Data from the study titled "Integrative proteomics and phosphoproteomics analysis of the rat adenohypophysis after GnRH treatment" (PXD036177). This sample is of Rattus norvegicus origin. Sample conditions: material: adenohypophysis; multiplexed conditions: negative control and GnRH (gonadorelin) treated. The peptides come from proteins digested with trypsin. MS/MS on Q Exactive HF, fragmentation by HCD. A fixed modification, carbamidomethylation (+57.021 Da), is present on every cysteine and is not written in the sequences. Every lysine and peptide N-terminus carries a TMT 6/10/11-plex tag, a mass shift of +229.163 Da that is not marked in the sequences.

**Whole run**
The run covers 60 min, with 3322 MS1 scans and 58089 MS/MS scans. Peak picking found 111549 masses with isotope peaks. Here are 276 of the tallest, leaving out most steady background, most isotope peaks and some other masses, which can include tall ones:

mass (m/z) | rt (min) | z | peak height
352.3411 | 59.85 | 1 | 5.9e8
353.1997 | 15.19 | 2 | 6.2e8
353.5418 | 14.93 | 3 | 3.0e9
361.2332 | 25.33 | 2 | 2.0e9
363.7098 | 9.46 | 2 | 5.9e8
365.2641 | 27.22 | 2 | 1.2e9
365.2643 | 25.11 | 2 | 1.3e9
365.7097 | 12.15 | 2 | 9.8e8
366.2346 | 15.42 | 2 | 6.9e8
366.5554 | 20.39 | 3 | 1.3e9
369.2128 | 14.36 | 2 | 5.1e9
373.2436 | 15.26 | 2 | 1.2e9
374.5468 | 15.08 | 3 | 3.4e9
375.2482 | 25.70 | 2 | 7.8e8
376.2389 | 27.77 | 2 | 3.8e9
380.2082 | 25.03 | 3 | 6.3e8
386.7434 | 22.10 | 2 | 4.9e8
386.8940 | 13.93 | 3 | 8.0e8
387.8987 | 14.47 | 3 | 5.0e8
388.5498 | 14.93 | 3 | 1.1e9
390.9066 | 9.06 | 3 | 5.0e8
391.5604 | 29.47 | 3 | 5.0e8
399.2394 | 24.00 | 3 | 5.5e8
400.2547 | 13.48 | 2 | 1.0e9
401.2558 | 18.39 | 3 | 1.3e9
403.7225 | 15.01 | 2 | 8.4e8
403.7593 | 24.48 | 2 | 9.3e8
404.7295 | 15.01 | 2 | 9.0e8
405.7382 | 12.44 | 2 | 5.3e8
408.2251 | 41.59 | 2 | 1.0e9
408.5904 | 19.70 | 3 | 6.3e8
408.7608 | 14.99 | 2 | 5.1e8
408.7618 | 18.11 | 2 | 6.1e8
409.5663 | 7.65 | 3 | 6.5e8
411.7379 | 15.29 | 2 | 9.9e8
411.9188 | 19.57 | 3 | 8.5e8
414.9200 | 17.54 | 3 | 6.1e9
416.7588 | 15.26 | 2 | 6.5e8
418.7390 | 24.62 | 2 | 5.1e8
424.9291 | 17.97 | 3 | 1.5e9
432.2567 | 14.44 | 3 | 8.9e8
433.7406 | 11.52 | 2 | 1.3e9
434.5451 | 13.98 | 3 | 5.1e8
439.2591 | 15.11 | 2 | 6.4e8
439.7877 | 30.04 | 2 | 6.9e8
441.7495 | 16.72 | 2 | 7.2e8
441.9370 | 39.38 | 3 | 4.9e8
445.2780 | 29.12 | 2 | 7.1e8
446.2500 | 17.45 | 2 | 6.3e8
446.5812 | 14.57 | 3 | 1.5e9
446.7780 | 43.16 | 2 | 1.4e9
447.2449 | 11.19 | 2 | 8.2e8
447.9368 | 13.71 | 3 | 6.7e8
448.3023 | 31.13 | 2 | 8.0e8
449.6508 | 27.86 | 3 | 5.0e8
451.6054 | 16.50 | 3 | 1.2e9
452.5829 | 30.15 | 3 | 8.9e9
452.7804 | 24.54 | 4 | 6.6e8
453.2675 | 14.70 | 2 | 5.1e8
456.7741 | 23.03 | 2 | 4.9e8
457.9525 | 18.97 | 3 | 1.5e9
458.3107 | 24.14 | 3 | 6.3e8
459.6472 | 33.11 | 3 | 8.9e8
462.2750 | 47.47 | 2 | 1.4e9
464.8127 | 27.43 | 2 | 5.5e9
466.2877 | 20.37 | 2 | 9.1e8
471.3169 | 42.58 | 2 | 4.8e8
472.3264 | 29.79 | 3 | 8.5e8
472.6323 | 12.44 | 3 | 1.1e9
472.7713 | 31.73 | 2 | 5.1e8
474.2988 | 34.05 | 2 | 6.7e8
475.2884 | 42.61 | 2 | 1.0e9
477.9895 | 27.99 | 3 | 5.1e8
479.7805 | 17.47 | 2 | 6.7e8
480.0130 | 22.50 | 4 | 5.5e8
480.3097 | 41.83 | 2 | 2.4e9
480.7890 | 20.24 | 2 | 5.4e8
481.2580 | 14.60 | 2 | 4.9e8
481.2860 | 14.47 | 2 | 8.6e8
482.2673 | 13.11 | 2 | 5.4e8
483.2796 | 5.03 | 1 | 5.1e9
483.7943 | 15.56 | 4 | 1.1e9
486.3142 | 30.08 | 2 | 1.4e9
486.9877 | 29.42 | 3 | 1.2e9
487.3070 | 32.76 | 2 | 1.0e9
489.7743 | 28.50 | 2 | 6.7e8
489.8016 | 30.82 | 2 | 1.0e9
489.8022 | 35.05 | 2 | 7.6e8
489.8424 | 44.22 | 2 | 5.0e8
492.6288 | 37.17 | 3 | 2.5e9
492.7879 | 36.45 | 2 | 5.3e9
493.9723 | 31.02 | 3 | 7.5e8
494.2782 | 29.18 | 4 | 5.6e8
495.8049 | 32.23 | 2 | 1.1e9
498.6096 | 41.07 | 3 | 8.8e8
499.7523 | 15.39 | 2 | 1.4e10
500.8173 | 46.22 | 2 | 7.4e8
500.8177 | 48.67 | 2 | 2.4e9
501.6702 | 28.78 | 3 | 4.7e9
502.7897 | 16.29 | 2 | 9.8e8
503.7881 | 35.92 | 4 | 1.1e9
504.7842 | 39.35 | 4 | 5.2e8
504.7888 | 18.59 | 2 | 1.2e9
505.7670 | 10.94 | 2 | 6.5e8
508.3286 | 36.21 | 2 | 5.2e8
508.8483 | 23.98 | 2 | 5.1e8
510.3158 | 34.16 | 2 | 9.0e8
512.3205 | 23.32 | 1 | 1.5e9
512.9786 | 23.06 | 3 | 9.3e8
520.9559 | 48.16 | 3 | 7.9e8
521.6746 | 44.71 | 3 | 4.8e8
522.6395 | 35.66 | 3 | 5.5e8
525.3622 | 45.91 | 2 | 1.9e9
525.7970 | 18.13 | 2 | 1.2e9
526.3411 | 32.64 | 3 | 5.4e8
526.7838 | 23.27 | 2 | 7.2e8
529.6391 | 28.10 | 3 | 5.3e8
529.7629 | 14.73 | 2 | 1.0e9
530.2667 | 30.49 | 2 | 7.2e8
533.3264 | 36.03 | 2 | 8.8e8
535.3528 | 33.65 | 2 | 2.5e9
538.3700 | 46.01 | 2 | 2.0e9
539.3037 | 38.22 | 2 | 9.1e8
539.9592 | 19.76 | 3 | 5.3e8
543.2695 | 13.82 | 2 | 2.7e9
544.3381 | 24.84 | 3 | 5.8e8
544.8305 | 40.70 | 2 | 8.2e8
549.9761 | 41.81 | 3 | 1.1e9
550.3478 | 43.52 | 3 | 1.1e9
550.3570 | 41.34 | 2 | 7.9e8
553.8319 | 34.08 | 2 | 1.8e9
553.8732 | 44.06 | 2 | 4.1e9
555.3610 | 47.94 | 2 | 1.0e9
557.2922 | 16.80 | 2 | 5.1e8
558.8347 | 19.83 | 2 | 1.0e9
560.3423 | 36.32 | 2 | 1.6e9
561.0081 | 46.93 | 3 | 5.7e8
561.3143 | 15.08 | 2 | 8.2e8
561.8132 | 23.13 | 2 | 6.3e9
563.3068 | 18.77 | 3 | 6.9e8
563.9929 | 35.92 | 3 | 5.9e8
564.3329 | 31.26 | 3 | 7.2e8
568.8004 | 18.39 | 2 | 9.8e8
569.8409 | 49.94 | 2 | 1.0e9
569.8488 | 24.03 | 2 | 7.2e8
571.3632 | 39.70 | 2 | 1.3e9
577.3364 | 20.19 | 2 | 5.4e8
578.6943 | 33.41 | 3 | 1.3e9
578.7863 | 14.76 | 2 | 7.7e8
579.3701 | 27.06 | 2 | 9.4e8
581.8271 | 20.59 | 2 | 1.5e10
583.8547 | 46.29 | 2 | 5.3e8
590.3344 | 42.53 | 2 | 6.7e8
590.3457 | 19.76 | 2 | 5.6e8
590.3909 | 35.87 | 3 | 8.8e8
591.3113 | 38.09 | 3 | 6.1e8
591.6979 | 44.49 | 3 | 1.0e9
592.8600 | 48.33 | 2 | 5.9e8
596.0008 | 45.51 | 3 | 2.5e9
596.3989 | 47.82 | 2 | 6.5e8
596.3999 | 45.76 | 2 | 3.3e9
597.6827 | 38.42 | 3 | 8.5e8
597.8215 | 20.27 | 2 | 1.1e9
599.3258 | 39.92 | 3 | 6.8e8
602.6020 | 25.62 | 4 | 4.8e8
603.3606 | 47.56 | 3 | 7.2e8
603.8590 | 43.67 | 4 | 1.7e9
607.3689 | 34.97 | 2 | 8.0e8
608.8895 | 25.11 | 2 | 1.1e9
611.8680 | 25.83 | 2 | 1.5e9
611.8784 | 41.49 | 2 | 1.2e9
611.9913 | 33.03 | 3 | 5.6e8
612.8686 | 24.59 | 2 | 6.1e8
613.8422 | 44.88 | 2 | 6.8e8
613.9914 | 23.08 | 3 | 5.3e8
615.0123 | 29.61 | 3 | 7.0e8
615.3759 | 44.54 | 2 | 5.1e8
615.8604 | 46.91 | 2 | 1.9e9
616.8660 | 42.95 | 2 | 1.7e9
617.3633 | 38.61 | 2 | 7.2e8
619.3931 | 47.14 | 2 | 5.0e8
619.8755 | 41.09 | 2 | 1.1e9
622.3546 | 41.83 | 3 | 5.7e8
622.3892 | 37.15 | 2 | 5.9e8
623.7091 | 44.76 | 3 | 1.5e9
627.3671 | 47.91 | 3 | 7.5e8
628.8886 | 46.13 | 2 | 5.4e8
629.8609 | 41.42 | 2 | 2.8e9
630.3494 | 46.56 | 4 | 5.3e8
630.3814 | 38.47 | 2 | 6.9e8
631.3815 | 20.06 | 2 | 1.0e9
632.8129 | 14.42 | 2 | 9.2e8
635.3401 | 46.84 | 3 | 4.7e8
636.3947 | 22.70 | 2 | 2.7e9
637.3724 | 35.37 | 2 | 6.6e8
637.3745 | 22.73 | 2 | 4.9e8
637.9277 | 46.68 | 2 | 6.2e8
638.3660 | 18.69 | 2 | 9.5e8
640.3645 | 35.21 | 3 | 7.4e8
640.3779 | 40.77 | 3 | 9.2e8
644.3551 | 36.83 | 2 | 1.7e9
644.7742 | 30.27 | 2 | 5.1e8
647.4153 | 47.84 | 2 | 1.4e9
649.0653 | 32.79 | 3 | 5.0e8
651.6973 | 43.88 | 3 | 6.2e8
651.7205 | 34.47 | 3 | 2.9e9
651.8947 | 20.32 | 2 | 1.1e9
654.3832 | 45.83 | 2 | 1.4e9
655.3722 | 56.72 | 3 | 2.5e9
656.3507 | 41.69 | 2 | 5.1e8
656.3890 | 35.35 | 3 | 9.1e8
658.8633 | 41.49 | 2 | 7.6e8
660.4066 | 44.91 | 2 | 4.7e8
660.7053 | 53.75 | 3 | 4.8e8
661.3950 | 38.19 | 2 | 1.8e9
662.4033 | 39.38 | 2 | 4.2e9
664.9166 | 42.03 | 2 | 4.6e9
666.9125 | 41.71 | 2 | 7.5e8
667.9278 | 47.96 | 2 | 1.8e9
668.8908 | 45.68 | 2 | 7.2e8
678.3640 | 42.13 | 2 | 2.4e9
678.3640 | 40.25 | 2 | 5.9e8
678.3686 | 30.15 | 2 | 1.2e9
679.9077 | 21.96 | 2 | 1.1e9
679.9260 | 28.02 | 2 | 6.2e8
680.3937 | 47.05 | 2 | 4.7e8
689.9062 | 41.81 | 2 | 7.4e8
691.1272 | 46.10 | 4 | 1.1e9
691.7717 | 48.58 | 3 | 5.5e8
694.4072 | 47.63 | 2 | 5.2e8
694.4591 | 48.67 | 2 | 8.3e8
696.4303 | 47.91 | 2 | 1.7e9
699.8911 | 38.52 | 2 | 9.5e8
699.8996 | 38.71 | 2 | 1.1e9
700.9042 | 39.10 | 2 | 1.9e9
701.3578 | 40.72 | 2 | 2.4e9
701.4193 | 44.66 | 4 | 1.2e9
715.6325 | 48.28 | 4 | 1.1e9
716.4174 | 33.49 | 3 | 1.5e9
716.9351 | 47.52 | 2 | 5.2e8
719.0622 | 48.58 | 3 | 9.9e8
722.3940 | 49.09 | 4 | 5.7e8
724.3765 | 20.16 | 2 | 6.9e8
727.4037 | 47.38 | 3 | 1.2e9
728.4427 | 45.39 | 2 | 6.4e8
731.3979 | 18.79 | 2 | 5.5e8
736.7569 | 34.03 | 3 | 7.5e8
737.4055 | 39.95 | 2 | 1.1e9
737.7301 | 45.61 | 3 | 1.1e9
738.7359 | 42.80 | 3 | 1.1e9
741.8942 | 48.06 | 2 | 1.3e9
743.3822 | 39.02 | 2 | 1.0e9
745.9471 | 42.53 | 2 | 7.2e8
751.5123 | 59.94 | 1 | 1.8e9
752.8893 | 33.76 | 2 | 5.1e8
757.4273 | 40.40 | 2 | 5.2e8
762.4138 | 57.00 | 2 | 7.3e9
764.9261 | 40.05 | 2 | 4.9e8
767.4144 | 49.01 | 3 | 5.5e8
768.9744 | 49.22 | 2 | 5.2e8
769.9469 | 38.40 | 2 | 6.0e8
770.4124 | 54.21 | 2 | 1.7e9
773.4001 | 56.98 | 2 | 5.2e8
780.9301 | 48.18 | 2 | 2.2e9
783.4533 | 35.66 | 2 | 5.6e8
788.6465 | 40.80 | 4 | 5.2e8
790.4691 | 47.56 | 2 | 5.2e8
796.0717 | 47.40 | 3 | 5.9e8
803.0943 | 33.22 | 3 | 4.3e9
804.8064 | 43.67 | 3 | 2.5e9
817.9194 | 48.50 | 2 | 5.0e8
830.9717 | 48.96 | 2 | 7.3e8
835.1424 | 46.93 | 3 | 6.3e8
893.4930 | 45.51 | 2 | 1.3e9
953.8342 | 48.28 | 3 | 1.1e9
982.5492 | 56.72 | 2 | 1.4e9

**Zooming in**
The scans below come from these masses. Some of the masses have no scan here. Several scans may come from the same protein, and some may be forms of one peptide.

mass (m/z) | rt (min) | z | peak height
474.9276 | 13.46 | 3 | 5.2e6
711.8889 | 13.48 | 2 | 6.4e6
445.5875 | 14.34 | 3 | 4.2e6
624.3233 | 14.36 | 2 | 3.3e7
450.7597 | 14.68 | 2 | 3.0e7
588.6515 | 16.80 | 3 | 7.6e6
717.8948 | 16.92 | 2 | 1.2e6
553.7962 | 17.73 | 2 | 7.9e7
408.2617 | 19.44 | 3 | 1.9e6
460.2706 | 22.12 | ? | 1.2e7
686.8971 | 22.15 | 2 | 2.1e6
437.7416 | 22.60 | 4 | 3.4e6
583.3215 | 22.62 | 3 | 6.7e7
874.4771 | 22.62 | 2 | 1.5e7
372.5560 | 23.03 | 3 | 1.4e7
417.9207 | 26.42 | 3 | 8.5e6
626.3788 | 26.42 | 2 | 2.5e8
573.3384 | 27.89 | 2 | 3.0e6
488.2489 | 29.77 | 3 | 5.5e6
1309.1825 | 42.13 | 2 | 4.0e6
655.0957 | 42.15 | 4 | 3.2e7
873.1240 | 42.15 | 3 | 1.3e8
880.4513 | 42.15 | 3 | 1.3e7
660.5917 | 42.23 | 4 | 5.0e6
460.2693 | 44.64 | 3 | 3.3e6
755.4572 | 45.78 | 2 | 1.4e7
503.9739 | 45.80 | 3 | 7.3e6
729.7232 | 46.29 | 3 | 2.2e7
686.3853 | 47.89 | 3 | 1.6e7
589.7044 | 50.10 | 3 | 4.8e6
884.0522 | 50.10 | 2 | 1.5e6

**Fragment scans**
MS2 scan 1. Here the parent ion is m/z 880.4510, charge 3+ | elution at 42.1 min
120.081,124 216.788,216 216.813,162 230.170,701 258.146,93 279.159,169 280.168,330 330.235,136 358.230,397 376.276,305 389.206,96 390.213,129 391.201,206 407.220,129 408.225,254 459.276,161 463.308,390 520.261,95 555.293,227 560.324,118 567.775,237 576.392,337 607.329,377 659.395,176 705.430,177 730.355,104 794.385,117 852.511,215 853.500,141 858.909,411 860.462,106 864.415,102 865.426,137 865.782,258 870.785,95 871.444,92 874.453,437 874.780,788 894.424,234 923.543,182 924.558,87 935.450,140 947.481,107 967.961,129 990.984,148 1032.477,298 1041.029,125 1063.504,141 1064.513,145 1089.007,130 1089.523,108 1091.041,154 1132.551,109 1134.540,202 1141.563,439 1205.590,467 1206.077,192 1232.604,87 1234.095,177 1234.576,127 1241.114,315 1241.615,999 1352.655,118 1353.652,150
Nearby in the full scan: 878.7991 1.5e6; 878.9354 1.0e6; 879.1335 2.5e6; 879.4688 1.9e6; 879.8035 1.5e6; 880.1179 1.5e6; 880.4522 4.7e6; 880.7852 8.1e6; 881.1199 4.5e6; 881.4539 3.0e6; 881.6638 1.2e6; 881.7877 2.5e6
Putative IDs:
#1 QTTVSNSQQAYQEAFEISK and a sodium ion in place of a proton (+21.982 Da), position not fixed by the fragments 90%
Explained peaks: 874.78 [parent-NH3^3]; 230.17 [tag ion]; 1141.56 [y_18^2]; 874.45 [parent-H2O^3]; 358.23 [b_1]; 463.31 [y_2]; 576.39 [y_3]; 376.28 [y_1]; 852.51 [y_5]; 923.54 [y_6]; 705.43 [y_4]; 659.40 [b_4]; 459.28 [b_2]; 1091.04 [y_17^2]; 990.98 [y_15^2]; 330.24 [a_1]; 120.08 [immonium F]; 560.32 [b_3]; 1132.55 [y_18-H2O^2]; 860.46 [b_6]; 389.21 [int TTVS]

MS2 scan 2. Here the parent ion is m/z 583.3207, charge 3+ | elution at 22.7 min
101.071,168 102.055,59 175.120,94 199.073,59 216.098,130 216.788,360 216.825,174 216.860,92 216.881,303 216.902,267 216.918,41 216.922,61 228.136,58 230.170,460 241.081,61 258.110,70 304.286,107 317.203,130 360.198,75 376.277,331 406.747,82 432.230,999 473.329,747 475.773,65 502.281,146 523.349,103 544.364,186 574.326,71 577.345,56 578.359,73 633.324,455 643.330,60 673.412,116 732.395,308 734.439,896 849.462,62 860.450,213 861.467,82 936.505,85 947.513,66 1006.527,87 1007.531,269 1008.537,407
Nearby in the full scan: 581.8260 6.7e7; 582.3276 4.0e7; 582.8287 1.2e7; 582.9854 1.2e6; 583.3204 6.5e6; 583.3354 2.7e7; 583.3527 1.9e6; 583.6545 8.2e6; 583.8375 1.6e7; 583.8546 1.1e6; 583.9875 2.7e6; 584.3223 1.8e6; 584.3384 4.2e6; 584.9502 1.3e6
Putative IDs:
#1 NASMVQSQEAPK 99%
Explained peaks: 473.33 [y_2]; 230.17 [tag ion]; 633.32 [b_4]; 376.28 [y_1]; 732.40 [b_5]; 860.45 [b_6]; 544.36 [y_3]; 101.07 [immonium Q]; 502.28 [b_3]; 673.41 [y_4]; 102.06 [immonium E]

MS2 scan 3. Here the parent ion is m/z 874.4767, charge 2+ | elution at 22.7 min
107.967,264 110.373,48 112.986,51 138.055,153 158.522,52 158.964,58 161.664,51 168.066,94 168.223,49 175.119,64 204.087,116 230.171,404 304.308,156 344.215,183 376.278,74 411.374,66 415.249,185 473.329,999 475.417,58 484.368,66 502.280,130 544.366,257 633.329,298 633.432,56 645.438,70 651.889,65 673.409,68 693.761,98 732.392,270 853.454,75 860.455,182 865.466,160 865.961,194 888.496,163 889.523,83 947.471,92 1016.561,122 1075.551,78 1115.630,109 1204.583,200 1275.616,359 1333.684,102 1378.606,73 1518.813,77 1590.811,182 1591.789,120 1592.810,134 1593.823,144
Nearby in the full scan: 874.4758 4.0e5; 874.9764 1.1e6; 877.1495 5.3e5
The same neutral mass as scan 2, in a different charge state and at about the same time. Shared peaks include that scan's b_3, b_4, b_5, b_6, y_1, y_2, y_3 and y_4.
Putative IDs:
#1 NASMVQSQEAPK 99%
Explained peaks: 473.33 [y_2]; 230.17 [tag ion]; 1275.62 [b_10]; 633.33 [b_4]; 732.39 [b_5]; 544.37 [y_3]; 1204.58 [b_9]; 865.96 [parent-NH3^2]; 415.25 [b_2]; 344.22 [b_1]; 860.46 [b_6]; 888.50 [y_6]; 865.47 [parent-H2O^2]; 502.28 [b_3]; 1016.56 [y_7]; 1115.63 [y_8]; 1333.68 [y_10]; 947.47 [b_7]; 1075.55 [b_8]; 376.28 [y_1]; 673.41 [y_4]

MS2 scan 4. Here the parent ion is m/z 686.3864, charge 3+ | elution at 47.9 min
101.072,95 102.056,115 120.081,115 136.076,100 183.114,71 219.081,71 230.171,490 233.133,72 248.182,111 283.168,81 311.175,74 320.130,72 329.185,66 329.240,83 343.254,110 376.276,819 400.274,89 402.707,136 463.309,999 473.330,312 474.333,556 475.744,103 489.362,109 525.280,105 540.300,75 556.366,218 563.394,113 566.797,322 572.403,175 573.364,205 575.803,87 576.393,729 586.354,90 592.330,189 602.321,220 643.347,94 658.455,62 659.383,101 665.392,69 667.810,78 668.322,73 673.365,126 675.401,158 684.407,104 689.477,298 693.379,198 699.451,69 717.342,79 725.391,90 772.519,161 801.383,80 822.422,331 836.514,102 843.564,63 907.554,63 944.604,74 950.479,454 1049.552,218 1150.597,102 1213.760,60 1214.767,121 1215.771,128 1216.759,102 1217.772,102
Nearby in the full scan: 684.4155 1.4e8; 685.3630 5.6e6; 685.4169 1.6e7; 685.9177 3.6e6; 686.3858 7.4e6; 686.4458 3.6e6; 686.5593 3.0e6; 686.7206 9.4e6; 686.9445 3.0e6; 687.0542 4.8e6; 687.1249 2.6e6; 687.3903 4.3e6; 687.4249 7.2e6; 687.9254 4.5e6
Putative IDs:
#1 NFTTEQVTAM[+15.9949]LLSK 99%
Explained peaks: 463.31 [y_2]; 376.28 [y_1]; 576.39 [y_3]; 230.17 [tag ion]; 950.48 [b_6]; 822.42 [b_5]; 689.48 [y_4]; 1049.55 [b_7]; 693.38 [b_4]; 592.33 [b_3]; 772.52 [y_5-CH4SO]; 102.06 [immonium E]; 120.08 [immonium F]; 1150.60 [b_8]; 836.51 [y_5]; 101.07 [immonium Q]; 311.18 [int QVT-H2O]; 944.60 [y_7-CH4SO]; 320.13 [int TAM[+15.9949]]; 219.08 [int AM[+15.9949]]; 329.19 [int QVT]; 907.55 [y_6]

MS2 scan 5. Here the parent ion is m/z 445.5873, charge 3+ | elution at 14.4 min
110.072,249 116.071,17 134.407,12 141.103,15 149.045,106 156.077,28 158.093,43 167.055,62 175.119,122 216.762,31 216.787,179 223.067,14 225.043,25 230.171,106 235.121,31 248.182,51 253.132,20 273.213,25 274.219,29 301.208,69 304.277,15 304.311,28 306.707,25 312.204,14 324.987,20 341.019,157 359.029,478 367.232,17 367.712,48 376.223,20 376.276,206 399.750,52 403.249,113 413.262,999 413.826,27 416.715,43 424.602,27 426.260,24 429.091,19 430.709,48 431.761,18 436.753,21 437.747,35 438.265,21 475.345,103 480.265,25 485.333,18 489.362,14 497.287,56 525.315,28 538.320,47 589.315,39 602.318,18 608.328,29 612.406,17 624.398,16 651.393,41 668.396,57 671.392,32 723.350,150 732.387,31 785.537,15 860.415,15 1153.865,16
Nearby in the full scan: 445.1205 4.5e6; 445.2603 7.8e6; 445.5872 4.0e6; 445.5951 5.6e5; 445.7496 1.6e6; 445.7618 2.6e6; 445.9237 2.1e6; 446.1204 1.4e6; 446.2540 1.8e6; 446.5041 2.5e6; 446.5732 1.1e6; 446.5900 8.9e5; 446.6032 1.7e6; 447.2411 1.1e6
Putative IDs:
#1 SYQDHVK 95%
Explained peaks: 110.07 [immonium H]; 376.28 [y_1]; 723.35 [b_4]; 230.17 [tag ion]; 475.35 [y_2]; 430.71 [b_5^2]; 608.33 [b_3]; 480.27 [b_2]; 306.71 [y_3^2]; 612.41 [y_3]; 860.42 [b_5]

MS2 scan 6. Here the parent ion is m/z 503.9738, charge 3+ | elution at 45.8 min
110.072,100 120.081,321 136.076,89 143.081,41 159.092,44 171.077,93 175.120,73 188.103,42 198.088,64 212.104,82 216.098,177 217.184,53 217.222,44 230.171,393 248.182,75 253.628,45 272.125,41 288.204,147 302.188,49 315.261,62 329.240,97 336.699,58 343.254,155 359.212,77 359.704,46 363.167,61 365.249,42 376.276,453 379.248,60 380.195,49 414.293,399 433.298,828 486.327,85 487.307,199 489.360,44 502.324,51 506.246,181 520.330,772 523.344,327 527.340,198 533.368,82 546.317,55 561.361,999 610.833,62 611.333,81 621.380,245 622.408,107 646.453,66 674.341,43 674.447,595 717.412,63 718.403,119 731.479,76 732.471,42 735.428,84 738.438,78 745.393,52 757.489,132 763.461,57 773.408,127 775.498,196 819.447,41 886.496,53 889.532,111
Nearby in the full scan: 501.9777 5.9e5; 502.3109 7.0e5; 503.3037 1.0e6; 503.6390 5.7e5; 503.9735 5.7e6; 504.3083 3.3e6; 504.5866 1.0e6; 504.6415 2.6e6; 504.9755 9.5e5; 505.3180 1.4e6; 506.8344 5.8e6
Putative IDs:
#1 LAFLTNTSGK 99%
Explained peaks: 561.36 [b_3]; 433.30 [y_2]; 520.33 [y_3]; 674.45 [b_4]; 376.28 [y_1]; 414.29 [b_2]; 230.17 [tag ion]; 120.08 [immonium F]; 621.38 [y_4]; 775.50 [b_5]; 216.10 [int TN]; 343.25 [b_1]; 757.49 [b_5-H2O]; 718.40 [y_5-NH3]; 889.53 [b_6]; 735.43 [y_5]; 533.37 [a_3]; 359.21 [y_5-H2O^2]; 646.45 [a_4]; 198.09 [int TN-H2O]; 717.41 [y_5-H2O]; 315.26 [a_1]; 502.32 [y_3-H2O]; 302.19 [y_4-H2O^2]; 359.70 [y_5-NH3^2]; 188.10 [int TN-CO]; 819.45 [y_6-NH3]

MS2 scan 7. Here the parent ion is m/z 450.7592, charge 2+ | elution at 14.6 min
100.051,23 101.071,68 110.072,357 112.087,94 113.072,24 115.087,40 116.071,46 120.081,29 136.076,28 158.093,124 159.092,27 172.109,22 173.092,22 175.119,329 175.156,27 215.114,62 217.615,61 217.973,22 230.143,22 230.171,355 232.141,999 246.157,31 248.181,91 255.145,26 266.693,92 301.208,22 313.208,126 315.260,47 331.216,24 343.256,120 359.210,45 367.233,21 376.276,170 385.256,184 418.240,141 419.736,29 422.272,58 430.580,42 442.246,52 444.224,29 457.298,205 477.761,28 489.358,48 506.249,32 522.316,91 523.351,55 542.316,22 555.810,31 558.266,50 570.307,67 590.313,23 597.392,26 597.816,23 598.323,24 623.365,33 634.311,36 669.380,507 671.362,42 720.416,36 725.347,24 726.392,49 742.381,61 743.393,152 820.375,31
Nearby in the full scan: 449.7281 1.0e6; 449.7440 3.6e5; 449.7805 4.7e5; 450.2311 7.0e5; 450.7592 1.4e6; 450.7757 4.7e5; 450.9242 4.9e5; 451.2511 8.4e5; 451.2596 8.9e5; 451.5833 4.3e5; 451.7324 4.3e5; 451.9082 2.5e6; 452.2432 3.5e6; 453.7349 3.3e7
Putative IDs: no confident match

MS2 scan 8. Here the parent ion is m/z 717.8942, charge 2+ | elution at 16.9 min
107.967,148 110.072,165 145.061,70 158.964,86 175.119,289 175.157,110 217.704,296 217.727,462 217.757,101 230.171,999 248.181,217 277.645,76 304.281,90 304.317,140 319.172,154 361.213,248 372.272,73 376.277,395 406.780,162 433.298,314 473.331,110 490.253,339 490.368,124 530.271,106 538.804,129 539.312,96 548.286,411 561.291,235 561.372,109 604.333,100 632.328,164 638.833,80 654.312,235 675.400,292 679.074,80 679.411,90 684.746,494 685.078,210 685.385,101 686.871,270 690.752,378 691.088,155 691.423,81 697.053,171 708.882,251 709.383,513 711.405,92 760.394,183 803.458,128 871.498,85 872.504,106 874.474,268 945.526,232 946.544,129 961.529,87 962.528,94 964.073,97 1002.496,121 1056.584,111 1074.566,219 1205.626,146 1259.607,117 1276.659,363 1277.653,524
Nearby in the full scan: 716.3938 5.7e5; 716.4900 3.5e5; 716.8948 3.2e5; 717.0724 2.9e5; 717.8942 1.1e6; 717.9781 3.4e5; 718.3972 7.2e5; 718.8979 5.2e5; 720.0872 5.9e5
Putative IDs:
#1 MEAAQNQGK 99%
Explained peaks: 230.17 [tag ion]; 709.38 [parent-NH3^2]; 376.28 [y_1]; 490.25 [b_2]; 433.30 [y_2]; 675.40 [y_4]; 708.88 [parent-H2O^2]; 361.21 [b_1]; 561.29 [b_3]; 945.53 [y_7]; 1074.57 [y_8]; 760.39 [b_5]; 632.33 [b_4]; 803.46 [y_5]; 1002.50 [b_7]; 604.33 [a_4]

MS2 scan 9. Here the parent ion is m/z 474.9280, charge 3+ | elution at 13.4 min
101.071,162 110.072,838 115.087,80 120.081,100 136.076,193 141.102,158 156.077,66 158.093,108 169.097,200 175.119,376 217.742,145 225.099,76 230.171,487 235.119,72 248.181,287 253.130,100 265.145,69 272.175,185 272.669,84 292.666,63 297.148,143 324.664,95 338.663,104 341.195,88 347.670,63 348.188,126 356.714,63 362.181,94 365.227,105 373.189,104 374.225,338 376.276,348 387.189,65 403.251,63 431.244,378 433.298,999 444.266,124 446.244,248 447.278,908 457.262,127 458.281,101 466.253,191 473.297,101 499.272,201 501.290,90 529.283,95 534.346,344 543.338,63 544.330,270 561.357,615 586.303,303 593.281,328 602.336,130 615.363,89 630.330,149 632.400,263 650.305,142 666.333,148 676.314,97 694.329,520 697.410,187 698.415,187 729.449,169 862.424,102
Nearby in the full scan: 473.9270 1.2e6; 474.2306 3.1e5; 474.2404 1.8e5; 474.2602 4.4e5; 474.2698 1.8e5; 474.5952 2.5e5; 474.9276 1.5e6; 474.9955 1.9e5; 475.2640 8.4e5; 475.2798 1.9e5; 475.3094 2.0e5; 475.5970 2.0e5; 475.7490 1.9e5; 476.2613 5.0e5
Putative IDs:
#1 SEM[+15.9949]TPAQGK 99%
Explained peaks: 433.30 [y_2]; 561.36 [y_3]; 694.33 [b_4]; 230.17 [tag ion]; 376.28 [y_1]; 593.28 [b_3]; 544.33 [y_3-NH3]; 632.40 [y_4]; 446.24 [b_2]; 729.45 [y_5]; 101.07 [immonium Q]; 630.33 [b_4-CH4SO]; 666.33 [a_4]; 365.23 [y_5^2]; 862.42 [b_6]; 676.31 [b_4-H2O]; 529.28 [b_3-CH4SO]; 615.36 [y_4-NH3]; 272.67 [y_3-NH3^2]; 356.71 [y_5-NH3^2]

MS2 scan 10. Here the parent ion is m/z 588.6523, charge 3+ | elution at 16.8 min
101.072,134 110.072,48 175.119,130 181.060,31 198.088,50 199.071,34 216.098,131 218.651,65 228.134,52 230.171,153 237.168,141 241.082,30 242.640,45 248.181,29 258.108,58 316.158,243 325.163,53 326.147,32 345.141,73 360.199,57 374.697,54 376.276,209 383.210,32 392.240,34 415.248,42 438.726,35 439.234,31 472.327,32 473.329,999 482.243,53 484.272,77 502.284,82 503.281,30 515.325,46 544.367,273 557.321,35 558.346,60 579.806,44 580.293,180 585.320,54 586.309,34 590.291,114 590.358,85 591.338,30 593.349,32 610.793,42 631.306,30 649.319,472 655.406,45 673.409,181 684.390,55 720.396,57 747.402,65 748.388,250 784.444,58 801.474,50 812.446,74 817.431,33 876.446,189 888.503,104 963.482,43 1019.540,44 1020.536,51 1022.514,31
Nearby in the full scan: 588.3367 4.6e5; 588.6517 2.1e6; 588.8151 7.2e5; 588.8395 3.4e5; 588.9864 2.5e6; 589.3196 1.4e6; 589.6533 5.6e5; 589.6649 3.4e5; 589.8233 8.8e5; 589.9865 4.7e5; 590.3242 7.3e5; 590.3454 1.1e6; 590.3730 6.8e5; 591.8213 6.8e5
Compared with scan 2, this peptide measures about 15.99 Da heavier. The peaks in common include that scan's b_3, y_1, y_2, y_3 and y_4. Moved by the same mass: scan 2's b_4 to 649.32, b_5 to 748.39, b_6 to 876.45.
Putative IDs:
#1 NASM[+15.9949]VQSQEAPK 99%
Explained peaks: 473.33 [y_2]; 649.32 [b_4]; 544.37 [y_3]; 748.39 [b_5]; 376.28 [y_1]; 876.45 [b_6]; 673.41 [y_4]; 230.17 [tag ion]; 237.17 [y_2^2]; 101.07 [immonium Q]; 216.10 [int QS]; 888.50 [y_6]; 502.28 [b_3]; 484.27 [b_3-H2O]; 812.45 [b_6-CH4SO]; 345.14 [int SQE]; 258.11 [int QE]; 784.44 [y_5-NH3]; 720.40 [a_5]; 684.39 [b_5-CH4SO]; 585.32 [b_4-CH4SO]; 228.13 [int VQ]; 198.09 [int QS-H2O]; 801.47 [y_5]; 655.41 [y_4-H2O]; 963.48 [b_7]; 415.25 [b_2]; 631.31 [b_4-H2O]

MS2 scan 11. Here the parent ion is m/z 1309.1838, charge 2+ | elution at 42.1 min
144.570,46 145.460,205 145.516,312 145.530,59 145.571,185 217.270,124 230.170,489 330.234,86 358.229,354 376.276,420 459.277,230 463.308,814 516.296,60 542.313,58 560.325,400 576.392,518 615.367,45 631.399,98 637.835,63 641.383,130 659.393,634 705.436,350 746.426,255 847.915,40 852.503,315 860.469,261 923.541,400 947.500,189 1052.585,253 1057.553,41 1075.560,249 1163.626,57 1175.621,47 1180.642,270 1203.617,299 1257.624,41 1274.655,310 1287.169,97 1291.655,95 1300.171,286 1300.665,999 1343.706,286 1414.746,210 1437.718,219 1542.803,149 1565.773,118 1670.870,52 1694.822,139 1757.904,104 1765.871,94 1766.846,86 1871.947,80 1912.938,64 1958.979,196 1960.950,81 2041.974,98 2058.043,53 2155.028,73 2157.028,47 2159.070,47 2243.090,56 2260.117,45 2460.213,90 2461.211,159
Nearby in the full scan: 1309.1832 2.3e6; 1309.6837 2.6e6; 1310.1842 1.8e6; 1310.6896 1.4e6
Compared with scan 1, the neutral mass is about 21.98 Da lighter. Shared peaks include that scan's b_4, b_6, y_1, y_2, y_3, y_4, y_5 and y_6.
Putative IDs:
#1 QTTVSNSQQAYQEAFEISK 99%
Explained peaks: 1300.67 [parent-NH3^2]; 463.31 [y_2]; 659.39 [b_4]; 576.39 [y_3]; 230.17 [tag ion]; 376.28 [y_1]; 560.33 [b_3]; 923.54 [y_6]; 358.23 [b_1]; 705.44 [y_4]; 852.50 [y_5]; 1274.66 [b_10]; 1203.62 [b_9]; 1300.17 [parent-H2O^2]; 1343.71 [y_9]; 1180.64 [y_8]; 860.47 [b_6]; 746.43 [b_5]; 1052.59 [y_7]; 1075.56 [b_8]; 459.28 [b_2]; 1437.72 [b_11]; 1414.75 [y_10]; 1958.98 [y_15]; 947.50 [b_7]; 1542.80 [y_11]; 1694.82 [b_13]; 641.38 [b_4-H2O]; 1565.77 [b_12]; 1757.90 [y_13]; 631.40 [a_4]; 2041.97 [b_16]; 1765.87 [b_14]; 330.23 [a_1]; 1871.95 [y_14]; 1912.94 [b_15]; 542.31 [b_3-H2O]; 1163.63 [y_8-NH3]; 2243.09 [y_18-NH3]; 2058.04 [y_16]; 1670.87 [y_12]; 2159.07 [y_17]; 1175.62 [a_9]; 2260.12 [y_18]; 1057.55 [b_8-H2O]; 1257.62 [b_10-NH3]

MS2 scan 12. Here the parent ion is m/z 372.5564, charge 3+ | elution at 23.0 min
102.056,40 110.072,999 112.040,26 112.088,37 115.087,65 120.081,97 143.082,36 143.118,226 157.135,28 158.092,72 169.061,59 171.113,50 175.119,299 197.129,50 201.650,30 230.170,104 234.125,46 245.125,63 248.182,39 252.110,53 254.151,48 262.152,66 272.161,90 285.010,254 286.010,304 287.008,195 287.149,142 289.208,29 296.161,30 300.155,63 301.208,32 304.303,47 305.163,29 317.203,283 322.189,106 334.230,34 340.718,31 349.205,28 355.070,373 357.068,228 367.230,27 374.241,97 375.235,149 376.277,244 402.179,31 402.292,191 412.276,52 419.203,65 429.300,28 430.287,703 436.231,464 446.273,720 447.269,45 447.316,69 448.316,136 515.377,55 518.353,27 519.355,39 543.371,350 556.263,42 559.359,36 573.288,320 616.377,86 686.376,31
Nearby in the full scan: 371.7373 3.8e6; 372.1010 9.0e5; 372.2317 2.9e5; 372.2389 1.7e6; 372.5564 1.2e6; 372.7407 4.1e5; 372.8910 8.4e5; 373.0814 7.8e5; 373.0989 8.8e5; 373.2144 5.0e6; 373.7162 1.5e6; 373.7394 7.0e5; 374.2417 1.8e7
Putative IDs:
#1 SIIHNFR 99%
Explained peaks: 110.07 [immonium H]; 430.29 [b_2]; 436.23 [y_3]; 543.37 [b_3]; 573.29 [y_4]; 175.12 [y_1]; 317.20 [b_1]; 402.29 [a_2]; 287.15 [y_4^2]; 322.19 [y_2]; 230.17 [tag ion]; 120.08 [immonium F]; 158.09 [y_1-NH3]; 419.20 [y_3-NH3]; 515.38 [a_3]; 252.11 [int HN]; 412.28 [b_2-H2O]; 556.26 [y_4-NH3]; 112.09 [immonium R-NH3]; 340.72 [b_4^2]; 686.38 [y_5]; 305.16 [y_2-NH3]; 289.21 [a_1]

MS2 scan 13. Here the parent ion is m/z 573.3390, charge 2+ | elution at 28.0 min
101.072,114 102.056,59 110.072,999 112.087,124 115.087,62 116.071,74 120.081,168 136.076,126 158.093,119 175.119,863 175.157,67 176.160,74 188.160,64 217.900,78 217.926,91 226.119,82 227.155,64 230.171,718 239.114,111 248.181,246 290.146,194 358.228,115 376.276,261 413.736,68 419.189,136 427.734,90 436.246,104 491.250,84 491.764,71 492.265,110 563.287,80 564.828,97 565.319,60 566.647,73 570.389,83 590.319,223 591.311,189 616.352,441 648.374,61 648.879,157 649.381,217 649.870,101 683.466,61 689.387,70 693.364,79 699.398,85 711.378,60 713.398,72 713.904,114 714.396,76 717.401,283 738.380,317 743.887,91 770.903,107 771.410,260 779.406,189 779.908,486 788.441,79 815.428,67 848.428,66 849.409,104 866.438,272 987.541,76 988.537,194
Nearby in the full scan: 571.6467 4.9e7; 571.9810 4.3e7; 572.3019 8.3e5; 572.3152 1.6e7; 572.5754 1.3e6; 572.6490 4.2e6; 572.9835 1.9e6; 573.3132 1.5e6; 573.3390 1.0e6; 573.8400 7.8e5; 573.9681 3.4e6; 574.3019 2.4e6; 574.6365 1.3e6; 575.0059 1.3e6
Putative IDs:
#1 QVLLAGCR 98%
Explained peaks: 175.12 [y_1]; 230.17 [tag ion]; 771.41 [y_7-NH3]; 112.09 [immonium R-NH3]; 158.09 [y_1-NH3]; 358.23 [b_1]; 101.07 [immonium Q]; 564.83 [parent-NH3^2]; 570.39 [b_3]; 788.44 [y_7]; 689.39 [y_6]; 683.47 [b_4]
Probably mixed in: ISADTHQFSVTER, 3+, precursor 573.97. Ions: 591.31 [y_5]; 616.35 [b_4]; 717.40 [b_5]; 738.38 [y_6]; 866.44 [y_7]

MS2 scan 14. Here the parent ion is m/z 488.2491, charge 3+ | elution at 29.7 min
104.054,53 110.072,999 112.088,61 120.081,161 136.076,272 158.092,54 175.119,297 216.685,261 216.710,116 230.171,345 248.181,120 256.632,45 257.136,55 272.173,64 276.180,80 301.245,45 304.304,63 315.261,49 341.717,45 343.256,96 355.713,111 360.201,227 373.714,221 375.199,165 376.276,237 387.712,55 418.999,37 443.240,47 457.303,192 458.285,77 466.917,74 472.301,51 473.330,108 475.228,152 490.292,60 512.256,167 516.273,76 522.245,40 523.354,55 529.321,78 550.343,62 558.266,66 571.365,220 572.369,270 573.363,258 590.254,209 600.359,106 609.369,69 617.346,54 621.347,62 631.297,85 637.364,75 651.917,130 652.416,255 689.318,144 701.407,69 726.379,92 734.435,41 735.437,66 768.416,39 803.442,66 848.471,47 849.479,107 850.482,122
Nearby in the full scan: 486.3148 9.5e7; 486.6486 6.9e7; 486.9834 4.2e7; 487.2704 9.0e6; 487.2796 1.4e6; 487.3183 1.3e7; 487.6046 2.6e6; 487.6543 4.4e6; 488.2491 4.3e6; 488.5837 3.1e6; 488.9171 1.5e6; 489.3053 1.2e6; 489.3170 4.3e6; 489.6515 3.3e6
Putative IDs:
#1 ELGATMDGFHR 98%
Explained peaks: 110.07 [immonium H]; 230.17 [tag ion]; 175.12 [y_1]; 120.08 [immonium F]; 600.36 [b_4]; 631.30 [y_5]; 529.32 [b_3]; 516.27 [y_4]; 701.41 [b_5]; 112.09 [immonium R-NH3]; 158.09 [y_1-NH3]; 104.05 [immonium M]; 472.30 [b_2]

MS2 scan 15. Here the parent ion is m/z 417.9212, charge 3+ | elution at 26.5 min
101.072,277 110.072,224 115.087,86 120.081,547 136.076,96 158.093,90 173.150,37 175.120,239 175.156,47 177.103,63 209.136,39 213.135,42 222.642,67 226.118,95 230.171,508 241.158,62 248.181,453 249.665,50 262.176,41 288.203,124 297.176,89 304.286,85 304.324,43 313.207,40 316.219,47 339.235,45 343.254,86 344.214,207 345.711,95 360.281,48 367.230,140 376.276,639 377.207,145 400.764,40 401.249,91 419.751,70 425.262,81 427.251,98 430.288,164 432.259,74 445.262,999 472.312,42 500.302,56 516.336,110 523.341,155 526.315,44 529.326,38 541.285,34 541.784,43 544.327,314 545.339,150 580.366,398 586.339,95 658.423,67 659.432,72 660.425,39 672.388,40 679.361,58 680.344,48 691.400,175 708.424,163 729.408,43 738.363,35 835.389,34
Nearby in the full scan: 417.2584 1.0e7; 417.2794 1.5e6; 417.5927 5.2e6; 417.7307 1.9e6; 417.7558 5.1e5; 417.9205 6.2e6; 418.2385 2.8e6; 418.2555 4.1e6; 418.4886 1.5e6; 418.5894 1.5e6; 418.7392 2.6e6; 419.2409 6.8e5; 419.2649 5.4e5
Putative IDs:
#1 NTVQGFK 99%
Explained peaks: 445.26 [b_2]; 376.28 [y_1]; 120.08 [immonium F]; 230.17 [tag ion]; 580.37 [y_3]; 544.33 [b_3]; 101.07 [immonium Q]; 344.21 [b_1]; 691.40 [y_4-NH3]; 708.42 [y_4]; 523.34 [y_2]; 516.34 [a_3]; 427.25 [b_2-H2O]; 316.22 [a_1]; 526.32 [b_3-H2O]; 729.41 [b_5]; 262.18 [y_2^2]; 672.39 [b_4]

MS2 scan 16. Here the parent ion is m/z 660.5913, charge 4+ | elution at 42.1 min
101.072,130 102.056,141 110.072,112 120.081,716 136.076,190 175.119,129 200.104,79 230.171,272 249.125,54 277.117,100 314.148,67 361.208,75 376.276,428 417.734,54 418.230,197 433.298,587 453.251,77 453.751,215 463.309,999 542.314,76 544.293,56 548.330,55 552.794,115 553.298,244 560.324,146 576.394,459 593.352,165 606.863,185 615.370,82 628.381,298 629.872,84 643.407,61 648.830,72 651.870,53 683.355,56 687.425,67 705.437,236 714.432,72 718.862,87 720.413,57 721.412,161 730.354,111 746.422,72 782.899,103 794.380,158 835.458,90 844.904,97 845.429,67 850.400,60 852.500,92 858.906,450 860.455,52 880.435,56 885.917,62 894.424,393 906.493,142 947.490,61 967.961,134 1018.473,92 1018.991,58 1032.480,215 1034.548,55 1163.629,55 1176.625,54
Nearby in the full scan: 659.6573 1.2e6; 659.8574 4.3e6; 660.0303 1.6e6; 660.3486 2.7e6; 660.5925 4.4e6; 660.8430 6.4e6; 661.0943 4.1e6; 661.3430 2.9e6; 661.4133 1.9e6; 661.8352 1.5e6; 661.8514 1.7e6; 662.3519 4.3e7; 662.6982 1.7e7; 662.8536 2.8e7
The same neutral mass as scan 1, at another charge and at about the same time. The peaks in common include scan 1's b_3, b_6, y_1, y_2, y_3, y_4 and y_5.
Putative IDs:
#1 QTTVSNSQQAYQEAFEISK plus a sodium ion in place of a proton (+21.982 Da), site not determined 90%
Explained peaks: 463.31 [y_2]; 120.08 [immonium F]; 576.39 [y_3]; 376.28 [y_1]; 230.17 [tag ion]; 705.44 [y_4]; 136.08 [immonium Y]; 560.32 [b_3]; 102.06 [immonium E]; 101.07 [immonium Q]; 782.90 [y_11^2]; 852.50 [y_5]; 718.86 [y_10^2]; 542.31 [b_3-H2O]; 746.42 [b_5]; 687.43 [y_4-H2O]; 947.49 [b_7]; 683.36 [y_9^2]; 860.46 [b_6]

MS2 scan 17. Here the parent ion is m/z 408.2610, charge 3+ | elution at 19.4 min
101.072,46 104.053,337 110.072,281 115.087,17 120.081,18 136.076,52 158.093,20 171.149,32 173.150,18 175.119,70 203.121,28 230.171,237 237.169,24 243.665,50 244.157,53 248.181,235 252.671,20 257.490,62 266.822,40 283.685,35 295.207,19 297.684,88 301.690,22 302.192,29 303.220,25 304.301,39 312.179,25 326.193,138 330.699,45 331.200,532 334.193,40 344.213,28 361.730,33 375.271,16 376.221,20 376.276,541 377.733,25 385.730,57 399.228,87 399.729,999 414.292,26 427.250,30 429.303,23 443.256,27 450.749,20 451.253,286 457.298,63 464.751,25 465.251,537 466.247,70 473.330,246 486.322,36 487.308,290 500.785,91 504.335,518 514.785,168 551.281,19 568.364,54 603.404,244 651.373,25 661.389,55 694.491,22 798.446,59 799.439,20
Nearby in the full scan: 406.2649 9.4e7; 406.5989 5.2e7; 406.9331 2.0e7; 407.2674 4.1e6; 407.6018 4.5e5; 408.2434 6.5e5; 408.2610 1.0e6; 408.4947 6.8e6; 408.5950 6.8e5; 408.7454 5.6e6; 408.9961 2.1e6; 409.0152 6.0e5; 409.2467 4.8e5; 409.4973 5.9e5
Putative IDs:
#1 NIHGVPK 98%
Explained peaks: 376.28 [y_1]; 110.07 [immonium H]; 473.33 [y_2]; 230.17 [tag ion]; 326.19 [b_4^2]; 297.68 [b_3^2]; 457.30 [b_2]; 344.21 [b_1]; 651.37 [b_4]; 237.17 [y_2^2]; 429.30 [a_2]

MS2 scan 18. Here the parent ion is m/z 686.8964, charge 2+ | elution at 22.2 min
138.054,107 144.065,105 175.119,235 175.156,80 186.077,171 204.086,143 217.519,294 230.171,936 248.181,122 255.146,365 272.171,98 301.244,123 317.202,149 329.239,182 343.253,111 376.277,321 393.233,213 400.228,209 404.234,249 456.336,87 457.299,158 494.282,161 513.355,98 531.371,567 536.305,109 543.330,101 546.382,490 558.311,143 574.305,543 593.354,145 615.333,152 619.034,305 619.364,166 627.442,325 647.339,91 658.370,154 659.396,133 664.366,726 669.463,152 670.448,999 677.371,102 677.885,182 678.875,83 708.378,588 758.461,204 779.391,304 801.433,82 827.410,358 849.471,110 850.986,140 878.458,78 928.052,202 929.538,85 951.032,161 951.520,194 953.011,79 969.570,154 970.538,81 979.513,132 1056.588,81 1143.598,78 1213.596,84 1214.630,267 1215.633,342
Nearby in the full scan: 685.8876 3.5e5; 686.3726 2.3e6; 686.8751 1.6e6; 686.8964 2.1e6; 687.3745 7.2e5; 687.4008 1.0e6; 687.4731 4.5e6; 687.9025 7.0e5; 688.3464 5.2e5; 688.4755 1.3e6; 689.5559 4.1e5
Putative IDs:
#1 SSPNPDGIK 99%
Explained peaks: 230.17 [tag ion]; 546.38 [y_3]; 827.41 [b_6]; 376.28 [y_1]; 404.23 [b_2]; 758.46 [y_5]; 677.89 [parent-H2O^2]; 615.33 [b_4]; 317.20 [b_1]; 979.51 [b_8-H2O]; 1056.59 [y_8]

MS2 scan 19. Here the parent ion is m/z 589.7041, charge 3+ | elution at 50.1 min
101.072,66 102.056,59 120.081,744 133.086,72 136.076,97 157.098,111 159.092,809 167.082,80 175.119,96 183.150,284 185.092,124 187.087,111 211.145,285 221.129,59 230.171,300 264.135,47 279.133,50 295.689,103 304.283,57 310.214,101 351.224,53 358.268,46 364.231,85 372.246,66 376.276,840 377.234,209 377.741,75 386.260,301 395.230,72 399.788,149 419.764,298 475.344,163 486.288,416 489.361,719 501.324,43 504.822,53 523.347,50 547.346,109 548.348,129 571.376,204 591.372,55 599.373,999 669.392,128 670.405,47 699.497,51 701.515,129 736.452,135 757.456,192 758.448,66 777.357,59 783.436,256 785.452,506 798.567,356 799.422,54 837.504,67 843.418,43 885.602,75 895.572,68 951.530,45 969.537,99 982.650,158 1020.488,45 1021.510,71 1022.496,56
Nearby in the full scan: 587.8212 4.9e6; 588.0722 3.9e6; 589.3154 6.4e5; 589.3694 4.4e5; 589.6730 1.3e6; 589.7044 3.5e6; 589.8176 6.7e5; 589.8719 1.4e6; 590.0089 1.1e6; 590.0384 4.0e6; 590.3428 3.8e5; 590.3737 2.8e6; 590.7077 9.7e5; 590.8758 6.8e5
Putative IDs:
#1 AANLWPSPLVIK 99%
Explained peaks: 599.37 [b_4]; 376.28 [y_1]; 159.09 [immonium W]; 489.36 [y_2]; 785.45 [b_5]; 486.29 [b_3]; 798.57 [y_5]; 230.17 [tag ion]; 211.15 [int PL]; 183.15 [int PL-CO]; 571.38 [a_4]; 757.46 [a_5]; 982.65 [y_7]; 399.79 [y_5^2]; 701.52 [y_4]; 185.09 [int PS]; 157.10 [int PS-CO]; 310.21 [int PLV]; 969.54 [b_7]; 167.08 [int PS-H2O]; 885.60 [y_6]; 395.23 [int PSPL]; 372.25 [b_2]; 358.27 [y_1-H2O]; 951.53 [b_7-H2O]

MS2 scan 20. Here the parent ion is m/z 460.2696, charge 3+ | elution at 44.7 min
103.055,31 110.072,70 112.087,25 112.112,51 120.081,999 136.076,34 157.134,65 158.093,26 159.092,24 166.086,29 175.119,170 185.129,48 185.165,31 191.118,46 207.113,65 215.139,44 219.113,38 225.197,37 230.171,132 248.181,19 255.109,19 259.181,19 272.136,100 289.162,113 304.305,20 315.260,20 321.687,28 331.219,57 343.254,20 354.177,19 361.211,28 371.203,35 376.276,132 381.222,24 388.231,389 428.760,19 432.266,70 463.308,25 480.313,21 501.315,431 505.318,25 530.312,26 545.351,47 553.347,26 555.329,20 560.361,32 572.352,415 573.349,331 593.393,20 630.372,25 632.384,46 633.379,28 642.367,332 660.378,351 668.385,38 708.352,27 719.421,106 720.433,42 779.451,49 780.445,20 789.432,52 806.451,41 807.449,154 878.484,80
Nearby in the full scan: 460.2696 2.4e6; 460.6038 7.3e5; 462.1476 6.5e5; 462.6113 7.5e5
Putative IDs:
#1 TELSFALVNR 99%
Explained peaks: 120.08 [immonium F]; 501.32 [y_4]; 572.35 [y_5]; 388.23 [y_3]; 660.38 [b_4]; 642.37 [b_4-H2O]; 573.35 [b_3]; 175.12 [y_1]; 807.45 [b_5]; 230.17 [tag ion]; 289.16 [y_2]; 719.42 [y_6]; 272.14 [y_2-NH3]; 878.48 [b_6]; 432.27 [a_2]; 157.13 [int AL-CO]; 331.22 [b_1]; 789.43 [b_5-H2O]; 779.45 [a_5]; 185.13 [int AL]; 545.35 [a_3]; 191.12 [int FA-CO]; 632.38 [a_4]; 806.45 [y_7]; 219.11 [int FA]; 371.20 [y_3-NH3]; 158.09 [y_1-NH3]; 112.09 [immonium R-NH3]

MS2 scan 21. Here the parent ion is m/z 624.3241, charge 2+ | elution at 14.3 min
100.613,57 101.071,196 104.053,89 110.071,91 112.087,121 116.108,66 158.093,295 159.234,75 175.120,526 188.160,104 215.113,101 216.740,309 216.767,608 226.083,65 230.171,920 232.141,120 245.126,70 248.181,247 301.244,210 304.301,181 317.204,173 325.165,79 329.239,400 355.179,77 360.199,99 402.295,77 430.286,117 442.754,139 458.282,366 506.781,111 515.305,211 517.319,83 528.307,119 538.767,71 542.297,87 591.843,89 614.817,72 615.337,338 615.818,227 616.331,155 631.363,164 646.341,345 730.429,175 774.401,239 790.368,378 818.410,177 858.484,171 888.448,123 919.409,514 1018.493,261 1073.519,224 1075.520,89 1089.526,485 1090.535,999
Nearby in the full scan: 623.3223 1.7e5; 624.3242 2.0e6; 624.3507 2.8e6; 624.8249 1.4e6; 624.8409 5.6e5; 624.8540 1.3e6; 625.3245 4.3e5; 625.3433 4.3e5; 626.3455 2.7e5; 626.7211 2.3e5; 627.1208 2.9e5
Putative IDs:
#1 VEGMQNQGR 99%
Explained peaks: 230.17 [tag ion]; 175.12 [y_1]; 919.41 [y_8]; 329.24 [b_1]; 790.37 [y_7]; 458.28 [b_2]; 646.34 [b_4]; 158.09 [y_1-NH3]; 774.40 [b_5]; 1073.52 [b_8]; 515.31 [b_3]; 301.24 [a_1]; 101.07 [immonium Q]; 888.45 [b_6]; 112.09 [immonium R-NH3]; 232.14 [y_2]; 430.29 [a_2]; 215.11 [y_2-NH3]; 360.20 [y_3]; 104.05 [immonium M]

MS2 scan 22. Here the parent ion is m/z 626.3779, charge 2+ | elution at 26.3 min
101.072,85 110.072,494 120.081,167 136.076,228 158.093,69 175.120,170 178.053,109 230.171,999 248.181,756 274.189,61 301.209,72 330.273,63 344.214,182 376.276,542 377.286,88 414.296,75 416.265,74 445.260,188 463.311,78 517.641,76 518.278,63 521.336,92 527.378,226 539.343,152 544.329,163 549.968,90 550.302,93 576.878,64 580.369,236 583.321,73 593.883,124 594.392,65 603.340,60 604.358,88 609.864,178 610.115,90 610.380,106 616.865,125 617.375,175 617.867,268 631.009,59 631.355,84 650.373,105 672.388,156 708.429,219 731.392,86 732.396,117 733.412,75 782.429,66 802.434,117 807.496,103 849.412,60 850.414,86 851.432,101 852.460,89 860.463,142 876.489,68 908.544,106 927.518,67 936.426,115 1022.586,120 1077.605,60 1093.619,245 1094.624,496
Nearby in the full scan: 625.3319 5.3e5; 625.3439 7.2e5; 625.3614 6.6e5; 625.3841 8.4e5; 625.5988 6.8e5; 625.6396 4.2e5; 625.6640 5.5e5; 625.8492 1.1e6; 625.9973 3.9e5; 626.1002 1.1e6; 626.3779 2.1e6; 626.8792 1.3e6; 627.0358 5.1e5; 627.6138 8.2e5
Same neutral mass as scan 15, in a different charge state and at about the same time. Shared peaks include that scan's b_1, b_2, b_3, b_4, y_1, y_3 and y_4.
Putative IDs:
#1 NTVQGFK 99%
Explained peaks: 230.17 [tag ion]; 376.28 [y_1]; 617.87 [parent-NH3^2]; 580.37 [y_3]; 708.43 [y_4]; 445.26 [b_2]; 344.21 [b_1]; 617.38 [parent-H2O^2]; 120.08 [immonium F]; 544.33 [b_3]; 672.39 [b_4]; 908.54 [y_6]; 807.50 [y_5]; 101.07 [immonium Q]; 876.49 [b_6]

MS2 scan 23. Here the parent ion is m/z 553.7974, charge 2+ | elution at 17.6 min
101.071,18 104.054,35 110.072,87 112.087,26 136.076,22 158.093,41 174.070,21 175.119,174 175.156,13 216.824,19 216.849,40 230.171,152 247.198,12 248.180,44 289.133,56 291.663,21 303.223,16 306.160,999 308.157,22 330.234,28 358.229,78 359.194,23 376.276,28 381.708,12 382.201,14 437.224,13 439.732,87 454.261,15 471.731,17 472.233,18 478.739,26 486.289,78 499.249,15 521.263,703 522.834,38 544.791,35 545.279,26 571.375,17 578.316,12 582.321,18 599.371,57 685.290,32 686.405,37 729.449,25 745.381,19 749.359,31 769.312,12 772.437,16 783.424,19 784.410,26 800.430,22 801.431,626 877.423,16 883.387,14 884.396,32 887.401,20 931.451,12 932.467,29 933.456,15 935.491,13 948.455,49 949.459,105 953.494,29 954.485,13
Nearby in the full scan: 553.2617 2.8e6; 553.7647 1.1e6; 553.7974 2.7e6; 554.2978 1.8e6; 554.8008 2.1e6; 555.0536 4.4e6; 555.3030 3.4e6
Putative IDs:
#1 QQLSDMR 99%
Explained peaks: 306.16 [y_2]; 801.43 [b_5]; 175.12 [y_1]; 230.17 [tag ion]; 486.29 [b_2]; 358.23 [b_1]; 599.37 [b_3]; 289.13 [y_2-NH3]; 158.09 [y_1-NH3]; 686.41 [b_4]; 544.79 [parent-H2O^2]; 104.05 [immonium M]; 749.36 [y_6]; 932.47 [b_6]; 330.23 [a_1]; 112.09 [immonium R-NH3]; 545.28 [parent-NH3^2]; 784.41 [b_5-NH3]; 783.42 [b_5-H2O]; 101.07 [immonium Q]; 571.38 [a_3]

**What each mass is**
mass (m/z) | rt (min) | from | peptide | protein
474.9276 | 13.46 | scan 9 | SEM[+15.9949]TPAQGK | Rrbp1
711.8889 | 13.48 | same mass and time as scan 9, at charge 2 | SEM[+15.9949]TPAQGK | Rrbp1
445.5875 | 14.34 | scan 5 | SYQDHVK | Rrbp1
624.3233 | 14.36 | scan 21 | VEGMQNQGR | Rrbp1
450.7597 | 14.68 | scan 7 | unlabelled | -
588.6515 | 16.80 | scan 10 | NASM[+15.9949]VQSQEAPK | Rrbp1
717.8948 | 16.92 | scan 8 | MEAAQNQGK | Rrbp1
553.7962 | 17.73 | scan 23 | QQLSDMR | Rrbp1
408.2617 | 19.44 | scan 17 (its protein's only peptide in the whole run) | NIHGVPK | N4bp2l1 (rests on one peptide)
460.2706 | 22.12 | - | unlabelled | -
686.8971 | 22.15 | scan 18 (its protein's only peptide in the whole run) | SSPNPDGIK | Abcg3 (rests on one peptide)
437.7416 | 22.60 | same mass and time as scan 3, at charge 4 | NASMVQSQEAPK | Rrbp1
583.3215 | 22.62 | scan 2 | NASMVQSQEAPK | Rrbp1
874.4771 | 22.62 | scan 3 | NASMVQSQEAPK | Rrbp1
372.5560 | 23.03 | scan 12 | SIIHNFR | Plcb4
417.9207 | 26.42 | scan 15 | NTVQGFK | Hspa4
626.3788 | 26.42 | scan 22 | NTVQGFK | Hspa4
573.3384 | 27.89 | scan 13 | QVLLAGCR | Plcb4
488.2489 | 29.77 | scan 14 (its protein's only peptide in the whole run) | ELGATMDGFHR | Washc5 (rests on one peptide)
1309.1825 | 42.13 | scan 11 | QTTVSNSQQAYQEAFEISK | Ywhab
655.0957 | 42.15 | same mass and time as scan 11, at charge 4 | QTTVSNSQQAYQEAFEISK | Ywhab
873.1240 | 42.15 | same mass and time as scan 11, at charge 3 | QTTVSNSQQAYQEAFEISK | Ywhab
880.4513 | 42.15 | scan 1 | QTTVSNSQQAYQEAFEISK and a sodium ion in place of a proton (+21.982 Da), position not fixed by the fragments | Ywhab
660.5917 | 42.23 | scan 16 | QTTVSNSQQAYQEAFEISK with a sodium ion in place of a proton (+21.982 Da); the site is not settled | Ywhab
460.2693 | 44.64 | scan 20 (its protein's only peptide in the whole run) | TELSFALVNR | Fhit (rests on one peptide)
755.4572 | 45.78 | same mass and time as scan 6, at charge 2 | LAFLTNTSGK | Plcb4
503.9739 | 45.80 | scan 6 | LAFLTNTSGK | Plcb4
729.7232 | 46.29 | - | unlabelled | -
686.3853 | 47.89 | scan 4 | NFTTEQVTAM[+15.9949]LLSK | Hspa4
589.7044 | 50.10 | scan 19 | AANLWPSPLVIK | Esr1
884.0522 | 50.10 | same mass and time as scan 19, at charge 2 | AANLWPSPLVIK | Esr1

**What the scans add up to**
- Scans 2, 3, 5, 8, 9, 10, 21 and 23: 6 peptides of Ribosome-binding protein 1 (Rrbp1, F1M853). These scans cover residues 522-530, 542-550, 652-672, 815-821 and 1303-1309 of its 1453 residues.
- Scans 4, 15 and 22: 2 peptides of Heat shock 70 kDa protein 4 (Hspa4, O88600). These scans cover residues 62-68 and 111-124 of its 840 residues.
- Scans 6, 12 and 13: 3 peptides of 1-phosphatidylinositol 4,5-bisphosphate phosphodiesterase beta-4 (Plcb4, Q9QW07). These scans cover residues 131-137, 154-163 and 348-355 of its 1175 residues.